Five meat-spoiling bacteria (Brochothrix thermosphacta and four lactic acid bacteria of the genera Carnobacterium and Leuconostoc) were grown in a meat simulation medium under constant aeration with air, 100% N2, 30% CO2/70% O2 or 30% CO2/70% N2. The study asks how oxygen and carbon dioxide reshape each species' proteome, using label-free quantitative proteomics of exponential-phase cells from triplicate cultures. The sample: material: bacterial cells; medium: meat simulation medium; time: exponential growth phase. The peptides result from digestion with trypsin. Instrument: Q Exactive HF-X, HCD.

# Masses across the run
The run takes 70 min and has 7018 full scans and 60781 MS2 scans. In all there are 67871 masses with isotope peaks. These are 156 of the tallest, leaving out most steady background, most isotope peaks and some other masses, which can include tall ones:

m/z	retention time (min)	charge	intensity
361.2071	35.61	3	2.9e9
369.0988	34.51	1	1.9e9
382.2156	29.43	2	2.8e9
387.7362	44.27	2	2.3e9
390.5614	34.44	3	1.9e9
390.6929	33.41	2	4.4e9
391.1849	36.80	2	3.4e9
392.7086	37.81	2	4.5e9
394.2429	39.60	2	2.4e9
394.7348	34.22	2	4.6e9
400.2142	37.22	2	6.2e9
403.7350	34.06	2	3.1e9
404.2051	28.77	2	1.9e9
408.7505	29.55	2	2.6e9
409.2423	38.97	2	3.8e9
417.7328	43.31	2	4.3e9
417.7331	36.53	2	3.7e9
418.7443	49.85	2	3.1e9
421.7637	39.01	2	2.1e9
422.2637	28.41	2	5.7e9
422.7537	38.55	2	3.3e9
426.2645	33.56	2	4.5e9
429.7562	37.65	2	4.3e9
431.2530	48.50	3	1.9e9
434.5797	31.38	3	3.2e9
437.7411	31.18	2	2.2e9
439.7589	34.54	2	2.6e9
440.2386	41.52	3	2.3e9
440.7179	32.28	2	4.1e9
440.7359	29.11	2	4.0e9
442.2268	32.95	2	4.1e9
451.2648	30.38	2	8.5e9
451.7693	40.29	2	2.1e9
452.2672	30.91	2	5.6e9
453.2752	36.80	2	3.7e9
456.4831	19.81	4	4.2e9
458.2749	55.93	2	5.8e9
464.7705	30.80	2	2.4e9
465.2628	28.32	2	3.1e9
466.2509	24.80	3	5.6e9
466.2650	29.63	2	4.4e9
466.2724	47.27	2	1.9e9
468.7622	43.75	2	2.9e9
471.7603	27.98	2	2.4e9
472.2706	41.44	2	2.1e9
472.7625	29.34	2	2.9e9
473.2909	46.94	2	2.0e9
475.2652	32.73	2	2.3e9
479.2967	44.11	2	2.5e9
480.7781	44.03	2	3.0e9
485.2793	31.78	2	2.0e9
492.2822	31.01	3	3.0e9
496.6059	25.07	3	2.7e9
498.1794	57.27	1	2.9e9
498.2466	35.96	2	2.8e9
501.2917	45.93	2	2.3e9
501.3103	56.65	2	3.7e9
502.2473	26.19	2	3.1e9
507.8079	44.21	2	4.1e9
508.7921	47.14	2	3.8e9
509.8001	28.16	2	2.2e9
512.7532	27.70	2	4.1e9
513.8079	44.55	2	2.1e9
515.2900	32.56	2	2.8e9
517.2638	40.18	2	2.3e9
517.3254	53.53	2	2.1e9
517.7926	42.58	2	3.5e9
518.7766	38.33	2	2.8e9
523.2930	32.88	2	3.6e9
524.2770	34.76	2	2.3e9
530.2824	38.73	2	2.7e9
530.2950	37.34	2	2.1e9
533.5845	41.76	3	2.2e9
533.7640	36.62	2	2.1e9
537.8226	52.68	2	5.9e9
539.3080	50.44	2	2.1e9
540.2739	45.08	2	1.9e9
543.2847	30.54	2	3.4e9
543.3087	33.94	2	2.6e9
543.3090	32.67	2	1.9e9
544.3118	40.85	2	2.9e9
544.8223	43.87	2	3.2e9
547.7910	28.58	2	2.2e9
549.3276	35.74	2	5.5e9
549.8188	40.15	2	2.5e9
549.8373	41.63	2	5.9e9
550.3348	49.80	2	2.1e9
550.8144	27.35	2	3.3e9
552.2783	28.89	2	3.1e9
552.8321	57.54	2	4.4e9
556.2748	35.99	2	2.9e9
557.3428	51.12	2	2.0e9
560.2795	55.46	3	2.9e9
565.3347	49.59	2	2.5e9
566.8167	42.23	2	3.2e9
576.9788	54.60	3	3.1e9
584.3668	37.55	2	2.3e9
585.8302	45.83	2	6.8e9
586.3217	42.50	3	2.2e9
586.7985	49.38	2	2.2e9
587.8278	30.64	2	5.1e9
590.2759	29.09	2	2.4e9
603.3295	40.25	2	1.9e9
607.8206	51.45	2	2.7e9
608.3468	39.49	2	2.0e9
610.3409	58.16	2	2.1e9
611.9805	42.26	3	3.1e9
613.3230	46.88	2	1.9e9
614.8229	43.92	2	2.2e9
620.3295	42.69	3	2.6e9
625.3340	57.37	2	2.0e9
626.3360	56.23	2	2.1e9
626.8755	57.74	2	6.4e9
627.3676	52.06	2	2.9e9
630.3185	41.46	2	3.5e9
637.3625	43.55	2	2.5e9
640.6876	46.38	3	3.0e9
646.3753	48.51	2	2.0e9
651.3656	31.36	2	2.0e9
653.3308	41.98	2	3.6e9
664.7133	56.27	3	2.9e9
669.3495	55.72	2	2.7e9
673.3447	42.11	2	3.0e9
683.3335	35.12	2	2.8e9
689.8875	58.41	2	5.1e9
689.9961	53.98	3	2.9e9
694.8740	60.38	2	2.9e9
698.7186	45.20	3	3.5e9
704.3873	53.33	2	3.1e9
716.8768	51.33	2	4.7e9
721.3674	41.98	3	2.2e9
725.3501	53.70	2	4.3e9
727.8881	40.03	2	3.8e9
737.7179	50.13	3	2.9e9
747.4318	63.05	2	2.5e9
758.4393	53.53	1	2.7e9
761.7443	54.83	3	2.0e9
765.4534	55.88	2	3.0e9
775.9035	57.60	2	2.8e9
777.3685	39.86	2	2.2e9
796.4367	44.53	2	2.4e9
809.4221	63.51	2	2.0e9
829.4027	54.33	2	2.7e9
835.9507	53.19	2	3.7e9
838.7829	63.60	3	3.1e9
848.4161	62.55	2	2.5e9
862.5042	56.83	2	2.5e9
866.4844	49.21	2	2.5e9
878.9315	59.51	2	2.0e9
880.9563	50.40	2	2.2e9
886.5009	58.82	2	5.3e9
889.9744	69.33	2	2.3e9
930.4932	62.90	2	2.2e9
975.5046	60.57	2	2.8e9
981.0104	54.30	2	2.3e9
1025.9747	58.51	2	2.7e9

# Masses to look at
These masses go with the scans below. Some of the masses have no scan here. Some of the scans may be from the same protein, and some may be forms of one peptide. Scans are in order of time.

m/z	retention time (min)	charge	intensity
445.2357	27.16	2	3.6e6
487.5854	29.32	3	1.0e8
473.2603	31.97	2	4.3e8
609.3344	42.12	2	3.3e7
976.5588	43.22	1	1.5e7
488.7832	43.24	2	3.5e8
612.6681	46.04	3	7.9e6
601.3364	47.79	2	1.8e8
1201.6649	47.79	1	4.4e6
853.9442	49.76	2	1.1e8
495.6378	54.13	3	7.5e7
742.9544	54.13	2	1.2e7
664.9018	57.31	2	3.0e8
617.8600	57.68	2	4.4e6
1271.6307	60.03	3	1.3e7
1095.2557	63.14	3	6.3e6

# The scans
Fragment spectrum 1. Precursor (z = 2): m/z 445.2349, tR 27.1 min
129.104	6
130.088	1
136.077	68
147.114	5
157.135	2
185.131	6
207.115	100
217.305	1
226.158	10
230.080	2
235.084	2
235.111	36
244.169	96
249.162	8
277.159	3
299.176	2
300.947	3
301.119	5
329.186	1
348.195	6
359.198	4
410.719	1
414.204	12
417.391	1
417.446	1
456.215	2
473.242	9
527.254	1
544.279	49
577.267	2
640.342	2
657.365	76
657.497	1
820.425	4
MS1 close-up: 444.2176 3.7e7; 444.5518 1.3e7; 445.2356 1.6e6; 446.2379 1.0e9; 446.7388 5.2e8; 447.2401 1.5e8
Annotated peaks: nothing assigned
Peptide: not identified

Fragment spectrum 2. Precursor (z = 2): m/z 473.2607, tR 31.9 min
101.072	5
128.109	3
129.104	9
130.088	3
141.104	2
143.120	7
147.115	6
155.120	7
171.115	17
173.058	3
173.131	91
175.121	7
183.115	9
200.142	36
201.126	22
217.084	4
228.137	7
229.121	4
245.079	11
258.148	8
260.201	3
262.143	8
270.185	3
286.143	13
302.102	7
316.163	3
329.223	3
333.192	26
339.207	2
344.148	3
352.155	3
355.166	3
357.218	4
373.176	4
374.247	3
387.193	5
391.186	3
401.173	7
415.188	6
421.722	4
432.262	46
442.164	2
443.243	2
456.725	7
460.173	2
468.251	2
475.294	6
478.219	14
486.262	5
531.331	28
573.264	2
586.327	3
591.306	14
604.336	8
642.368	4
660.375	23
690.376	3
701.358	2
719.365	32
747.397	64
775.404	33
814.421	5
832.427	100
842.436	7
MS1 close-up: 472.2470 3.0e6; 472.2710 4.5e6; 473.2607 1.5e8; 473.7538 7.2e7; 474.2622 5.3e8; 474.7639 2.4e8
Annotated peaks: 143.120 a2, 171.115 b2, 173.058 internal GD, 175.121 y1, 201.126 internal EV-CO, 217.084 internal DE-CO, 229.121 internal EV, 245.079 internal DE, 258.148 a3, 286.143 b3, 302.102 internal GDE, 316.163 y3-NH3, 333.192 y3, 344.148 internal DEV, 357.218 internal VVGT, 387.193 a4, 401.173 internal GDEV, 415.188 b4, 432.262 y4, 531.331 y5, 642.368 y6-H2O, 660.375 y6, 775.404 y7, 814.421 y8-H2O, 832.427 y8
Peptide: IGDEVVGTR
Certainty: 0.99
Protein: adenosylhomocysteine nucleosidase (KII88_01045, A0AB35FXN1)

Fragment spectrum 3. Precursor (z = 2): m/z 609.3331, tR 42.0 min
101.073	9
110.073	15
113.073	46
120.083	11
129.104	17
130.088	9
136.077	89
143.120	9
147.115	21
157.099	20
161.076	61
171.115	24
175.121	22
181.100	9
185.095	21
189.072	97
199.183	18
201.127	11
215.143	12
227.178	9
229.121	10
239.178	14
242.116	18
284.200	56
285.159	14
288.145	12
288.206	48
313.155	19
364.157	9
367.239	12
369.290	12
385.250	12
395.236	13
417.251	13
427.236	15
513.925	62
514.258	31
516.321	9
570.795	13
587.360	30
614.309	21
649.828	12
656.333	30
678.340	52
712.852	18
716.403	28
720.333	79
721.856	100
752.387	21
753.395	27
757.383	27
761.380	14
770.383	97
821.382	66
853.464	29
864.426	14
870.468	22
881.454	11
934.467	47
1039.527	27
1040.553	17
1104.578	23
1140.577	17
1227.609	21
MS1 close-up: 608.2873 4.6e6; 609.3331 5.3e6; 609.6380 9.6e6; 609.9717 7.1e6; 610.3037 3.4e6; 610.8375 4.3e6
Annotated peaks: 129.104 y1-H2O, 130.088 y1-NH3, 143.120 a2, 147.115 y1, 171.115 b2, 284.200 b3, 656.333 y6-CH4SO, 720.333 y6, 757.383 y7-CH4SO, 821.382 y7, 870.468 y8-CH4SO, 934.467 y8, 1104.578 y10
Peptide: IGIITPM(+15.99)AEEK
Certainty: 0.99
Protein: adenosylhomocysteine nucleosidase (KII88_01045, A0AB35FXN1)
Likely also present: GMVPSGASTGEHEAVELR, 3+, precursor 609.64. Ions: 175.121 y1, 189.072 b2, 288.206 y2, 417.251 y3, 516.321 y4, 587.360 y5, 716.403 y6, 853.464 y7, 1039.527 y9, 1140.577 y10, 1227.609 y11

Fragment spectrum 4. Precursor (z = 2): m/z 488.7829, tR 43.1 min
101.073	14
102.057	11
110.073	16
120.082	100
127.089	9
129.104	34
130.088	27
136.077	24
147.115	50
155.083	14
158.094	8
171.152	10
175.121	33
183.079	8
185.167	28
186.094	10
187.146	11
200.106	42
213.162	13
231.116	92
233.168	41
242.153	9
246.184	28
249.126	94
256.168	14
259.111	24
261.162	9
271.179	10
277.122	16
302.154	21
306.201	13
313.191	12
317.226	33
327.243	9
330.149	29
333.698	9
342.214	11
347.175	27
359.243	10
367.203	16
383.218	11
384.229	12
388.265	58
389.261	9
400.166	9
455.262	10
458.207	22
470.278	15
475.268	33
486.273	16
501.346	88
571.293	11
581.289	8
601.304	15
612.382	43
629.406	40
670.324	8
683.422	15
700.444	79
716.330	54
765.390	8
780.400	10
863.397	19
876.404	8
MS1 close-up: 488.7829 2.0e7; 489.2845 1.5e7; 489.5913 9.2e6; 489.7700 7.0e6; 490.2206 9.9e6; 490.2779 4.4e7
Annotated peaks: 101.073 immonium Q, 102.057 a1, 120.082 immonium F, 129.104 y1-H2O, 130.088 y1-NH3, 147.115 y1, 200.106 internal AQ, 242.153 internal QL, 246.184 y2, 249.126 a2, 256.168 internal LAA, 259.111 b2-H2O, 277.122 b2, 313.191 internal AQL, 330.149 b3-H2O, 342.214 y7-NH3²⁺, 347.175 internal FAQ, 384.229 internal AQLA, 388.265 y4, 458.207 b4-H2O, 501.346 y5, 571.293 b5-H2O, 612.382 y6-NH3, 629.406 y6, 683.422 y7-NH3, 700.444 y7
Peptide: EFAQLAAVK
Certainty: 0.99
Protein: adenosylhomocysteine nucleosidase (KII88_01045, A0AB35FXN1)

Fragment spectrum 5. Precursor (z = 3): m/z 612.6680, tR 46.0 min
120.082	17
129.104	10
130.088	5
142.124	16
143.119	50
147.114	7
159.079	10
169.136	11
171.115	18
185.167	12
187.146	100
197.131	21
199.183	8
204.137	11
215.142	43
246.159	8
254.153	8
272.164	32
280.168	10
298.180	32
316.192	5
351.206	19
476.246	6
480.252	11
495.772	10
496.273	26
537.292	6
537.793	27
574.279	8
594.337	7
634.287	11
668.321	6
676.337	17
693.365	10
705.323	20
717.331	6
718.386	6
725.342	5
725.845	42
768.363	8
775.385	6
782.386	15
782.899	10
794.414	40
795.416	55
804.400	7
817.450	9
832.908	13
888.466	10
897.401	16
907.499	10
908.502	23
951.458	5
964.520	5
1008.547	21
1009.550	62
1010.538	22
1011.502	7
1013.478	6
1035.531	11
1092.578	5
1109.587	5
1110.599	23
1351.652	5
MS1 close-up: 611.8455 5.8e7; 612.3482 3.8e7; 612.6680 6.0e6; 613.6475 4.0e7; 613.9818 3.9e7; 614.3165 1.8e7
Annotated peaks: 120.082 immonium F, 129.104 y1-H2O, 130.088 y1-NH3, 147.114 y1, 159.079 b2, 254.153 b3-H2O, 272.164 b3, 537.793 y9-H2O²⁺, 676.337 y12²⁺, 718.386 y6, 817.450 y7, 964.520 y8, 1092.578 y9, 1351.652 y12
Peptide: TGLIVSGDQFVQDEAKK isolated at M+1
Certainty: 0.90
Protein: adenosylhomocysteine nucleosidase (KII88_01045, A0AB35FXN1)

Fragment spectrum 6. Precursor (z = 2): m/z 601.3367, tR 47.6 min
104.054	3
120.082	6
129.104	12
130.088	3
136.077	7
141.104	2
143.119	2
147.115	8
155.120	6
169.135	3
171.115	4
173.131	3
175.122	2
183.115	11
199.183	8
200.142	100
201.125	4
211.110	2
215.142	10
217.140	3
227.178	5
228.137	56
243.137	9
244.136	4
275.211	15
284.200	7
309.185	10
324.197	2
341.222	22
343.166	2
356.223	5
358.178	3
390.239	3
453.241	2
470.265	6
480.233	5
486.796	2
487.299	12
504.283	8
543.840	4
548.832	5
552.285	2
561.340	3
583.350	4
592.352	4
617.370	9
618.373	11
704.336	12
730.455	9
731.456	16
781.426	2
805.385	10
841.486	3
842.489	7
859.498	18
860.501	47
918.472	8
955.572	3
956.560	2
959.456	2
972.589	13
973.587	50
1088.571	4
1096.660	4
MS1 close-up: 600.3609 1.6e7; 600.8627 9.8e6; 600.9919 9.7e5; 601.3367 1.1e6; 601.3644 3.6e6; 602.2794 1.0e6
Relative to scan 3, this peptide measures about 15.99 Da lighter. Recurring here: that scan's b2, b3 and y1. Shifted by that mass: that scan's y6 to 704.336, y7 to 805.385, y8 to 918.472, y10 to 1088.571.
Annotated peaks: 104.054 immonium M, 129.104 y1-H2O, 130.088 y1-NH3, 143.119 a2, 147.115 y1, 171.115 b2, 284.200 b3, 704.336 y6, 805.385 y7, 918.472 y8, 1088.571 y10
Peptide: IGIITPMAEEK
Certainty: 0.90
Protein: adenosylhomocysteine nucleosidase (KII88_01045, A0AB35FXN1)

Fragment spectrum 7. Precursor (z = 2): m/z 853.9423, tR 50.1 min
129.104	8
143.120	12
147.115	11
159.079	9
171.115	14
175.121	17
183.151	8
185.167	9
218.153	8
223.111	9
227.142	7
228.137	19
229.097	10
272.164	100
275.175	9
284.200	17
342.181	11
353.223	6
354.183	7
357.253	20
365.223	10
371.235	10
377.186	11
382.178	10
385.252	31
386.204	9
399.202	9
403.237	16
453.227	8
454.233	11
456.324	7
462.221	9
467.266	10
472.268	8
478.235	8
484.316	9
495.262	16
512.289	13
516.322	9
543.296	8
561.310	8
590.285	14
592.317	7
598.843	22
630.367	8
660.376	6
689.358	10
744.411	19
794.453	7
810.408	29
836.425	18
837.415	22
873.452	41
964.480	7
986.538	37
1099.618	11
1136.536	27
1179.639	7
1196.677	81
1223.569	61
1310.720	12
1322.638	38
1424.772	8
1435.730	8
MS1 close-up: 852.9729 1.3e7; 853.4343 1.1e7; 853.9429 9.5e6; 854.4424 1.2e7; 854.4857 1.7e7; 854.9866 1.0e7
Annotated peaks: 129.104 y1-H2O, 147.115 y1, 159.079 b2, 218.153 y2, 272.164 b3, 284.200 internal GLI, 357.253 a4, 385.252 b4, 456.324 a5, 462.221 y4, 484.316 b5, 590.285 y5, 689.358 y6, 836.425 y7, 964.480 y8, 1136.536 y10, 1223.569 y11, 1322.638 y12, 1435.730 y13
Peptide: TGLIVSGDQFVQDEAK
Certainty: 0.99
Protein: adenosylhomocysteine nucleosidase (KII88_01045, A0AB35FXN1)

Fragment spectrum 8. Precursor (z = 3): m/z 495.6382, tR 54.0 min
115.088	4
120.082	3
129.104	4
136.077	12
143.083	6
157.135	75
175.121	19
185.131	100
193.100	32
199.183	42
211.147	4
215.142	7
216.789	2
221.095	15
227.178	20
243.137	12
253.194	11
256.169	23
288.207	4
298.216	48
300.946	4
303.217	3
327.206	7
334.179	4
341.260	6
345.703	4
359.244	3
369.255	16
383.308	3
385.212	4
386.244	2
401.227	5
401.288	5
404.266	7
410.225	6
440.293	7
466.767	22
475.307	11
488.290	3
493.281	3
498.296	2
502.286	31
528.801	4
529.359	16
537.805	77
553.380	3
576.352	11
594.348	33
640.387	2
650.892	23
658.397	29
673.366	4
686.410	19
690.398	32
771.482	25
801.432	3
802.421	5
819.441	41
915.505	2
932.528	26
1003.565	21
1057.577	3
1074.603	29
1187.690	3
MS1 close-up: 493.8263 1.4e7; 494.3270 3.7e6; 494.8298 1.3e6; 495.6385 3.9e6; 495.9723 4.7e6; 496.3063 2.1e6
Annotated peaks: 115.088 internal AA-CO, 143.083 internal AA, 157.135 a2, 175.121 y1, 185.131 b2, 199.183 internal LI-CO, 215.142 internal LE-CO, 227.178 internal LI, 243.137 internal LE, 256.169 internal IAA, 298.216 b3, 303.217 y2, 345.703 y6²⁺, 369.255 internal ALIA, 385.212 internal AALE, 404.266 y3, 410.225 y7²⁺, 466.767 y8²⁺, 475.307 y4, 493.281 y9-H2O²⁺, 502.286 y9²⁺, 528.801 y10-H2O²⁺, 537.805 y10²⁺, 553.380 b6, 576.352 y5, 594.348 y11²⁺, 650.892 y12²⁺, 673.366 y6-NH3, 686.410 y13²⁺, 690.398 y6, 801.432 y7-H2O, 802.421 y7-NH3, 819.441 y7, 915.505 y8-NH3, 932.528 y8, 1003.565 y9, 1057.577 y10-NH3, 1074.603 y10, 1187.690 y11
Peptide: IALIAALENTATKR
Certainty: 0.99
Protein: adenosylhomocysteine nucleosidase (KII88_01045, A0AB35FXN1)

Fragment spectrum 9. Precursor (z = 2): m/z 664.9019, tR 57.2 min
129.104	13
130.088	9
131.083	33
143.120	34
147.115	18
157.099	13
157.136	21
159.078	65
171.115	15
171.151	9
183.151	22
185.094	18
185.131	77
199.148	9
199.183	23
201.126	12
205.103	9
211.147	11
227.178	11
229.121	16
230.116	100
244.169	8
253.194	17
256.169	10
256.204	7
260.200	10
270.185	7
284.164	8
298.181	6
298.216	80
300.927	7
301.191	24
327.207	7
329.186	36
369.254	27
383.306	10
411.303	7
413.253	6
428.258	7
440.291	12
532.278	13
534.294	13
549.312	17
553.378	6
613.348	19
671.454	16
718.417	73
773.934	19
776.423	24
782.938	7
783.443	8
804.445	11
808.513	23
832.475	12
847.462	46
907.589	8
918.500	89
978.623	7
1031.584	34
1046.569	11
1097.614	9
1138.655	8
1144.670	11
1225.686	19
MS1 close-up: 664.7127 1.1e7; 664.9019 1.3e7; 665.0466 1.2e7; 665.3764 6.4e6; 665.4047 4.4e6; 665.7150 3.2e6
Relative to scan 8, this peptide measures about 156.10 Da lighter. Recurring here: scan 8's b2, b3 and b6. Moved by the same mass: scan 8's y2 to 147.115 (y1 here), y6 to 534.294 (y5 here), y8 to 776.423 (y7 here), y9 to 847.462 (y8 here), y10 to 918.500 (y9 here).
Annotated peaks: 129.104 y1-H2O, 130.088 y1-NH3, 147.115 y1, 157.136 a2, 185.131 b2, 256.169 internal IAA, 298.216 b3, 301.191 y3-H2O, 369.254 internal ALIA, 383.306 a4, 411.303 b4, 534.294 y5, 553.378 b6, 776.423 y7, 847.462 y8, 918.500 y9, 1031.584 y10, 1144.670 y11
Peptide: IALIAALENTATK
Certainty: 0.99
Protein: adenosylhomocysteine nucleosidase (KII88_01045, A0AB35FXN1)

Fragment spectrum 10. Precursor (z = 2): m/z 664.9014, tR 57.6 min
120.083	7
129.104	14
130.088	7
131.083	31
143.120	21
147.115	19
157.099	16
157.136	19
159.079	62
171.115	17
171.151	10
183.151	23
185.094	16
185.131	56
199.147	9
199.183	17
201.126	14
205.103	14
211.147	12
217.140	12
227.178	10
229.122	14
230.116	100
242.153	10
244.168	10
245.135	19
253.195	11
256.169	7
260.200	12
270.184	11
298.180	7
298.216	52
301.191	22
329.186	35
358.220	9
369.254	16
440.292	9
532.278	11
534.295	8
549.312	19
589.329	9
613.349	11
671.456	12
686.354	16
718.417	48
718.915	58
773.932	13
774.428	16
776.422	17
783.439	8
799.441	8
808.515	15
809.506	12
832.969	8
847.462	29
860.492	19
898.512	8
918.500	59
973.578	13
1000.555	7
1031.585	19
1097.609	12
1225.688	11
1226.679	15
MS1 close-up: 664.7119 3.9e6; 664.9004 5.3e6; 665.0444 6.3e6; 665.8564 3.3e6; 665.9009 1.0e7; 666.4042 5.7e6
Same precursor as scan 9 and at about the same time. Shared peaks include scan 9's b2, b3, y1, y5, y7, y8, y9 and y10.
Annotated peaks: 129.104 y1-H2O, 130.088 y1-NH3, 147.115 y1, 157.136 a2, 185.131 b2, 256.169 internal IAA, 298.216 b3, 301.191 y3-H2O, 369.254 internal ALIA, 534.295 y5, 776.422 y7, 847.462 y8, 918.500 y9, 1031.585 y10
Peptide: IALIAALENTATK
Certainty: 0.99
Protein: adenosylhomocysteine nucleosidase (KII88_01045, A0AB35FXN1)

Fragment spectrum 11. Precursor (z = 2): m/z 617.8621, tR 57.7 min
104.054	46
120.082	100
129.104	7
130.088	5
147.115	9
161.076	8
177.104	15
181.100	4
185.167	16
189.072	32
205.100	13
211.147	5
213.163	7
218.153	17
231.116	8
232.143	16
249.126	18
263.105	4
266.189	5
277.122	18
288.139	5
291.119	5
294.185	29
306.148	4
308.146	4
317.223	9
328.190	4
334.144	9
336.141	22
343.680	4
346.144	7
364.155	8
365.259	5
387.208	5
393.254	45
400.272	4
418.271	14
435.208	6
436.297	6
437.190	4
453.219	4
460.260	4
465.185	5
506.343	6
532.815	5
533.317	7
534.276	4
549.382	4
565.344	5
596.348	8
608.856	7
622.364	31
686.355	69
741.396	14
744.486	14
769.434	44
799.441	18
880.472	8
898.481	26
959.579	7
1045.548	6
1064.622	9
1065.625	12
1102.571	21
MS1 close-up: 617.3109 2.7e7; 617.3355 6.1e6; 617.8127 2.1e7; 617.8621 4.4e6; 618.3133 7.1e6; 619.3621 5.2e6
Annotated peaks: nothing assigned
Peptide: not identified

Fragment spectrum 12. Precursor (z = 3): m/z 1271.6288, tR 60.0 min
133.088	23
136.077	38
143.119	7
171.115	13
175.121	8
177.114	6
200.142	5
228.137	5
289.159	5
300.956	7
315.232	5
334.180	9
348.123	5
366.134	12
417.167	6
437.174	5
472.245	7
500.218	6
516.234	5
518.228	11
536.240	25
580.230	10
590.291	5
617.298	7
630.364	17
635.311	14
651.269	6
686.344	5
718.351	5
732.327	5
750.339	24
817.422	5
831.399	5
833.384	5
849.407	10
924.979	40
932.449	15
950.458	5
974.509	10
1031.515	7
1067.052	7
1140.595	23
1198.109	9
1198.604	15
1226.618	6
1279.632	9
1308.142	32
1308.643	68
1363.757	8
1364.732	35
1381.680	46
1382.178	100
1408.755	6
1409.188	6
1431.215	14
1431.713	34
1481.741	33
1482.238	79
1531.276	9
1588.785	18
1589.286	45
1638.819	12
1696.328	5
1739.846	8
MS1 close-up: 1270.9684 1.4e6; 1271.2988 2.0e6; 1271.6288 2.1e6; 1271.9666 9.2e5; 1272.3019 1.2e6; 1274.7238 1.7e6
Annotated peaks: 136.077 immonium Y, 143.119 a2, 171.115 b2, 175.121 y1, 200.142 internal QV-CO, 228.137 internal QV, 334.180 b3, 348.123 internal YSD-H2O, 366.134 internal YSD, 417.167 internal SDVD, 437.174 internal AYSD, 518.228 b5-H2O, 536.240 b5, 617.298 b6-H2O, 630.364 y5, 635.311 b6, 732.327 b7-H2O, 750.339 b7, 831.399 b8-H2O, 849.407 b8, 924.979 y15²⁺, 932.449 b9-H2O, 950.458 b9, 974.509 y16²⁺, 1031.515 b10-H2O, 1067.052 y18²⁺, 1140.595 y19²⁺, 1198.109 y20²⁺, 1198.604 y20²⁺ 13C, 1279.632 y21²⁺, 1308.142 y22²⁺, 1308.643 y22²⁺ 13C, 1381.680 y23²⁺, 1382.178 y23²⁺ 13C, 1431.215 y24²⁺, 1431.713 y24²⁺ 13C, 1481.741 y12, 1531.276 y26²⁺, 1588.785 y27²⁺, 1589.286 y27²⁺ 13C
Peptide: VAYSDVDVTVFGYDFGQVPNRPLYYEADEQVVR isolated at M+2
Certainty: 0.70
Close rivals: VAYSDVDVTVFGYDFGQ(+0.98)VPNRPLYYEADEQVVR isolated at M+1 (confidence 0.30)
Protein: adenosylhomocysteine nucleosidase (KII88_01045, A0AB35FXN1)

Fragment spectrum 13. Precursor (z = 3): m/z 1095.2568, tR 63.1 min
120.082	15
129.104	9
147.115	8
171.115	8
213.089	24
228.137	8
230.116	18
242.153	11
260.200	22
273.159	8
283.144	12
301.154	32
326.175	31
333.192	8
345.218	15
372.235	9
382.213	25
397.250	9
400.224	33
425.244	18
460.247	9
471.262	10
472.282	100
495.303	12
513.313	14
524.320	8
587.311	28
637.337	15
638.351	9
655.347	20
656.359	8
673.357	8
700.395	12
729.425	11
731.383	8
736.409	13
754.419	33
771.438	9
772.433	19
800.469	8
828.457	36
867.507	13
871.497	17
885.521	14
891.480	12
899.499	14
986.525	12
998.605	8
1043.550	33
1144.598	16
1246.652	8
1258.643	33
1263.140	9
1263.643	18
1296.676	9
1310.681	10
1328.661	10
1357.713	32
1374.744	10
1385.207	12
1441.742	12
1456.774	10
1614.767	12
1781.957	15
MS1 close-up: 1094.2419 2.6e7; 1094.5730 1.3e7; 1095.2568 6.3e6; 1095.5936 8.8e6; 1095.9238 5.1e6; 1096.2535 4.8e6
Annotated peaks: 120.082 immonium F, 129.104 y1-H2O, 147.115 y1, 171.115 b2, 213.089 internal PD, 230.116 internal AAS, 242.153 b3, 260.200 y2, 301.154 internal AAAS, 326.175 internal PDL, 382.213 b5-H2O, 400.224 b5, 425.244 internal PDLV, 471.262 b6, 472.282 y4, 587.311 y5, 655.347 b8-H2O, 673.357 b8, 700.395 y6, 754.419 b9-H2O, 771.438 y7, 772.433 b9, 828.457 y8, 867.507 b10-H2O, 885.521 b10, 891.480 y18²⁺, 899.499 y9, 986.525 y10, 998.605 b11, 1043.550 y11, 1144.598 y12, 1258.643 y13, 1357.713 y14, 1374.744 b14, 1456.774 y15, 1781.957 y18
Peptide: VAAASATTVLIDNFQPDLVVNTGSAGALDPDLK
Certainty: 0.99
Protein: adenosylhomocysteine nucleosidase (KII88_01045, A0AB35FXN1)
Likely also present: LKEQVEGFGYNAATNEWVDM(+15.99)IAAGIVDPTK, 3+, precursor 1094.88. Ions: 345.218 y3, 460.247 y4, 729.425 y7, 871.497 y9, 1246.652 y12

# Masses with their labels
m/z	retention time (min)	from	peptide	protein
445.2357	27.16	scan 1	unassigned	-
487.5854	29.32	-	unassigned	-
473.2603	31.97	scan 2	IGDEVVGTR	adenosylhomocysteine nucleosidase (A0AB35FXN1)
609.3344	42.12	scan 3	IGIITPM(+15.99)AEEK	adenosylhomocysteine nucleosidase (A0AB35FXN1)
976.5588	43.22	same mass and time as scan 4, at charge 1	EFAQLAAVK	adenosylhomocysteine nucleosidase (A0AB35FXN1)
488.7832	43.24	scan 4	EFAQLAAVK	adenosylhomocysteine nucleosidase (A0AB35FXN1)
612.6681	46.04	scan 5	TGLIVSGDQFVQDEAKK isolated at M+1	adenosylhomocysteine nucleosidase (A0AB35FXN1)
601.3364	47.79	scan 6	IGIITPMAEEK	adenosylhomocysteine nucleosidase (A0AB35FXN1)
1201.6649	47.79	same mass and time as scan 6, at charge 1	IGIITPMAEEK	adenosylhomocysteine nucleosidase (A0AB35FXN1)
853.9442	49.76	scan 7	TGLIVSGDQFVQDEAK	adenosylhomocysteine nucleosidase (A0AB35FXN1)
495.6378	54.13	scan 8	IALIAALENTATKR	adenosylhomocysteine nucleosidase (A0AB35FXN1)
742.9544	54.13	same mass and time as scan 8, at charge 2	IALIAALENTATKR	adenosylhomocysteine nucleosidase (A0AB35FXN1)
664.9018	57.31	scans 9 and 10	IALIAALENTATK	adenosylhomocysteine nucleosidase (A0AB35FXN1)
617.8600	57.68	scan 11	unassigned	-
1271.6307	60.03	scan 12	VAYSDVDVTVFGYDFGQVPNRPLYYEADEQVVR isolated at M+2 (uncertain)	adenosylhomocysteine nucleosidase (A0AB35FXN1)
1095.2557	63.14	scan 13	VAAASATTVLIDNFQPDLVVNTGSAGALDPDLK	adenosylhomocysteine nucleosidase (A0AB35FXN1)

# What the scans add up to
- Scans 2, 3, 4, 5, 6, 7, 8, 9, 10, 12 and 13: 9 peptides of adenosylhomocysteine nucleosidase (KII88_01045, A0AB35FXN1). These scans cover residues 3-27 and 53-153 of its 224 residues.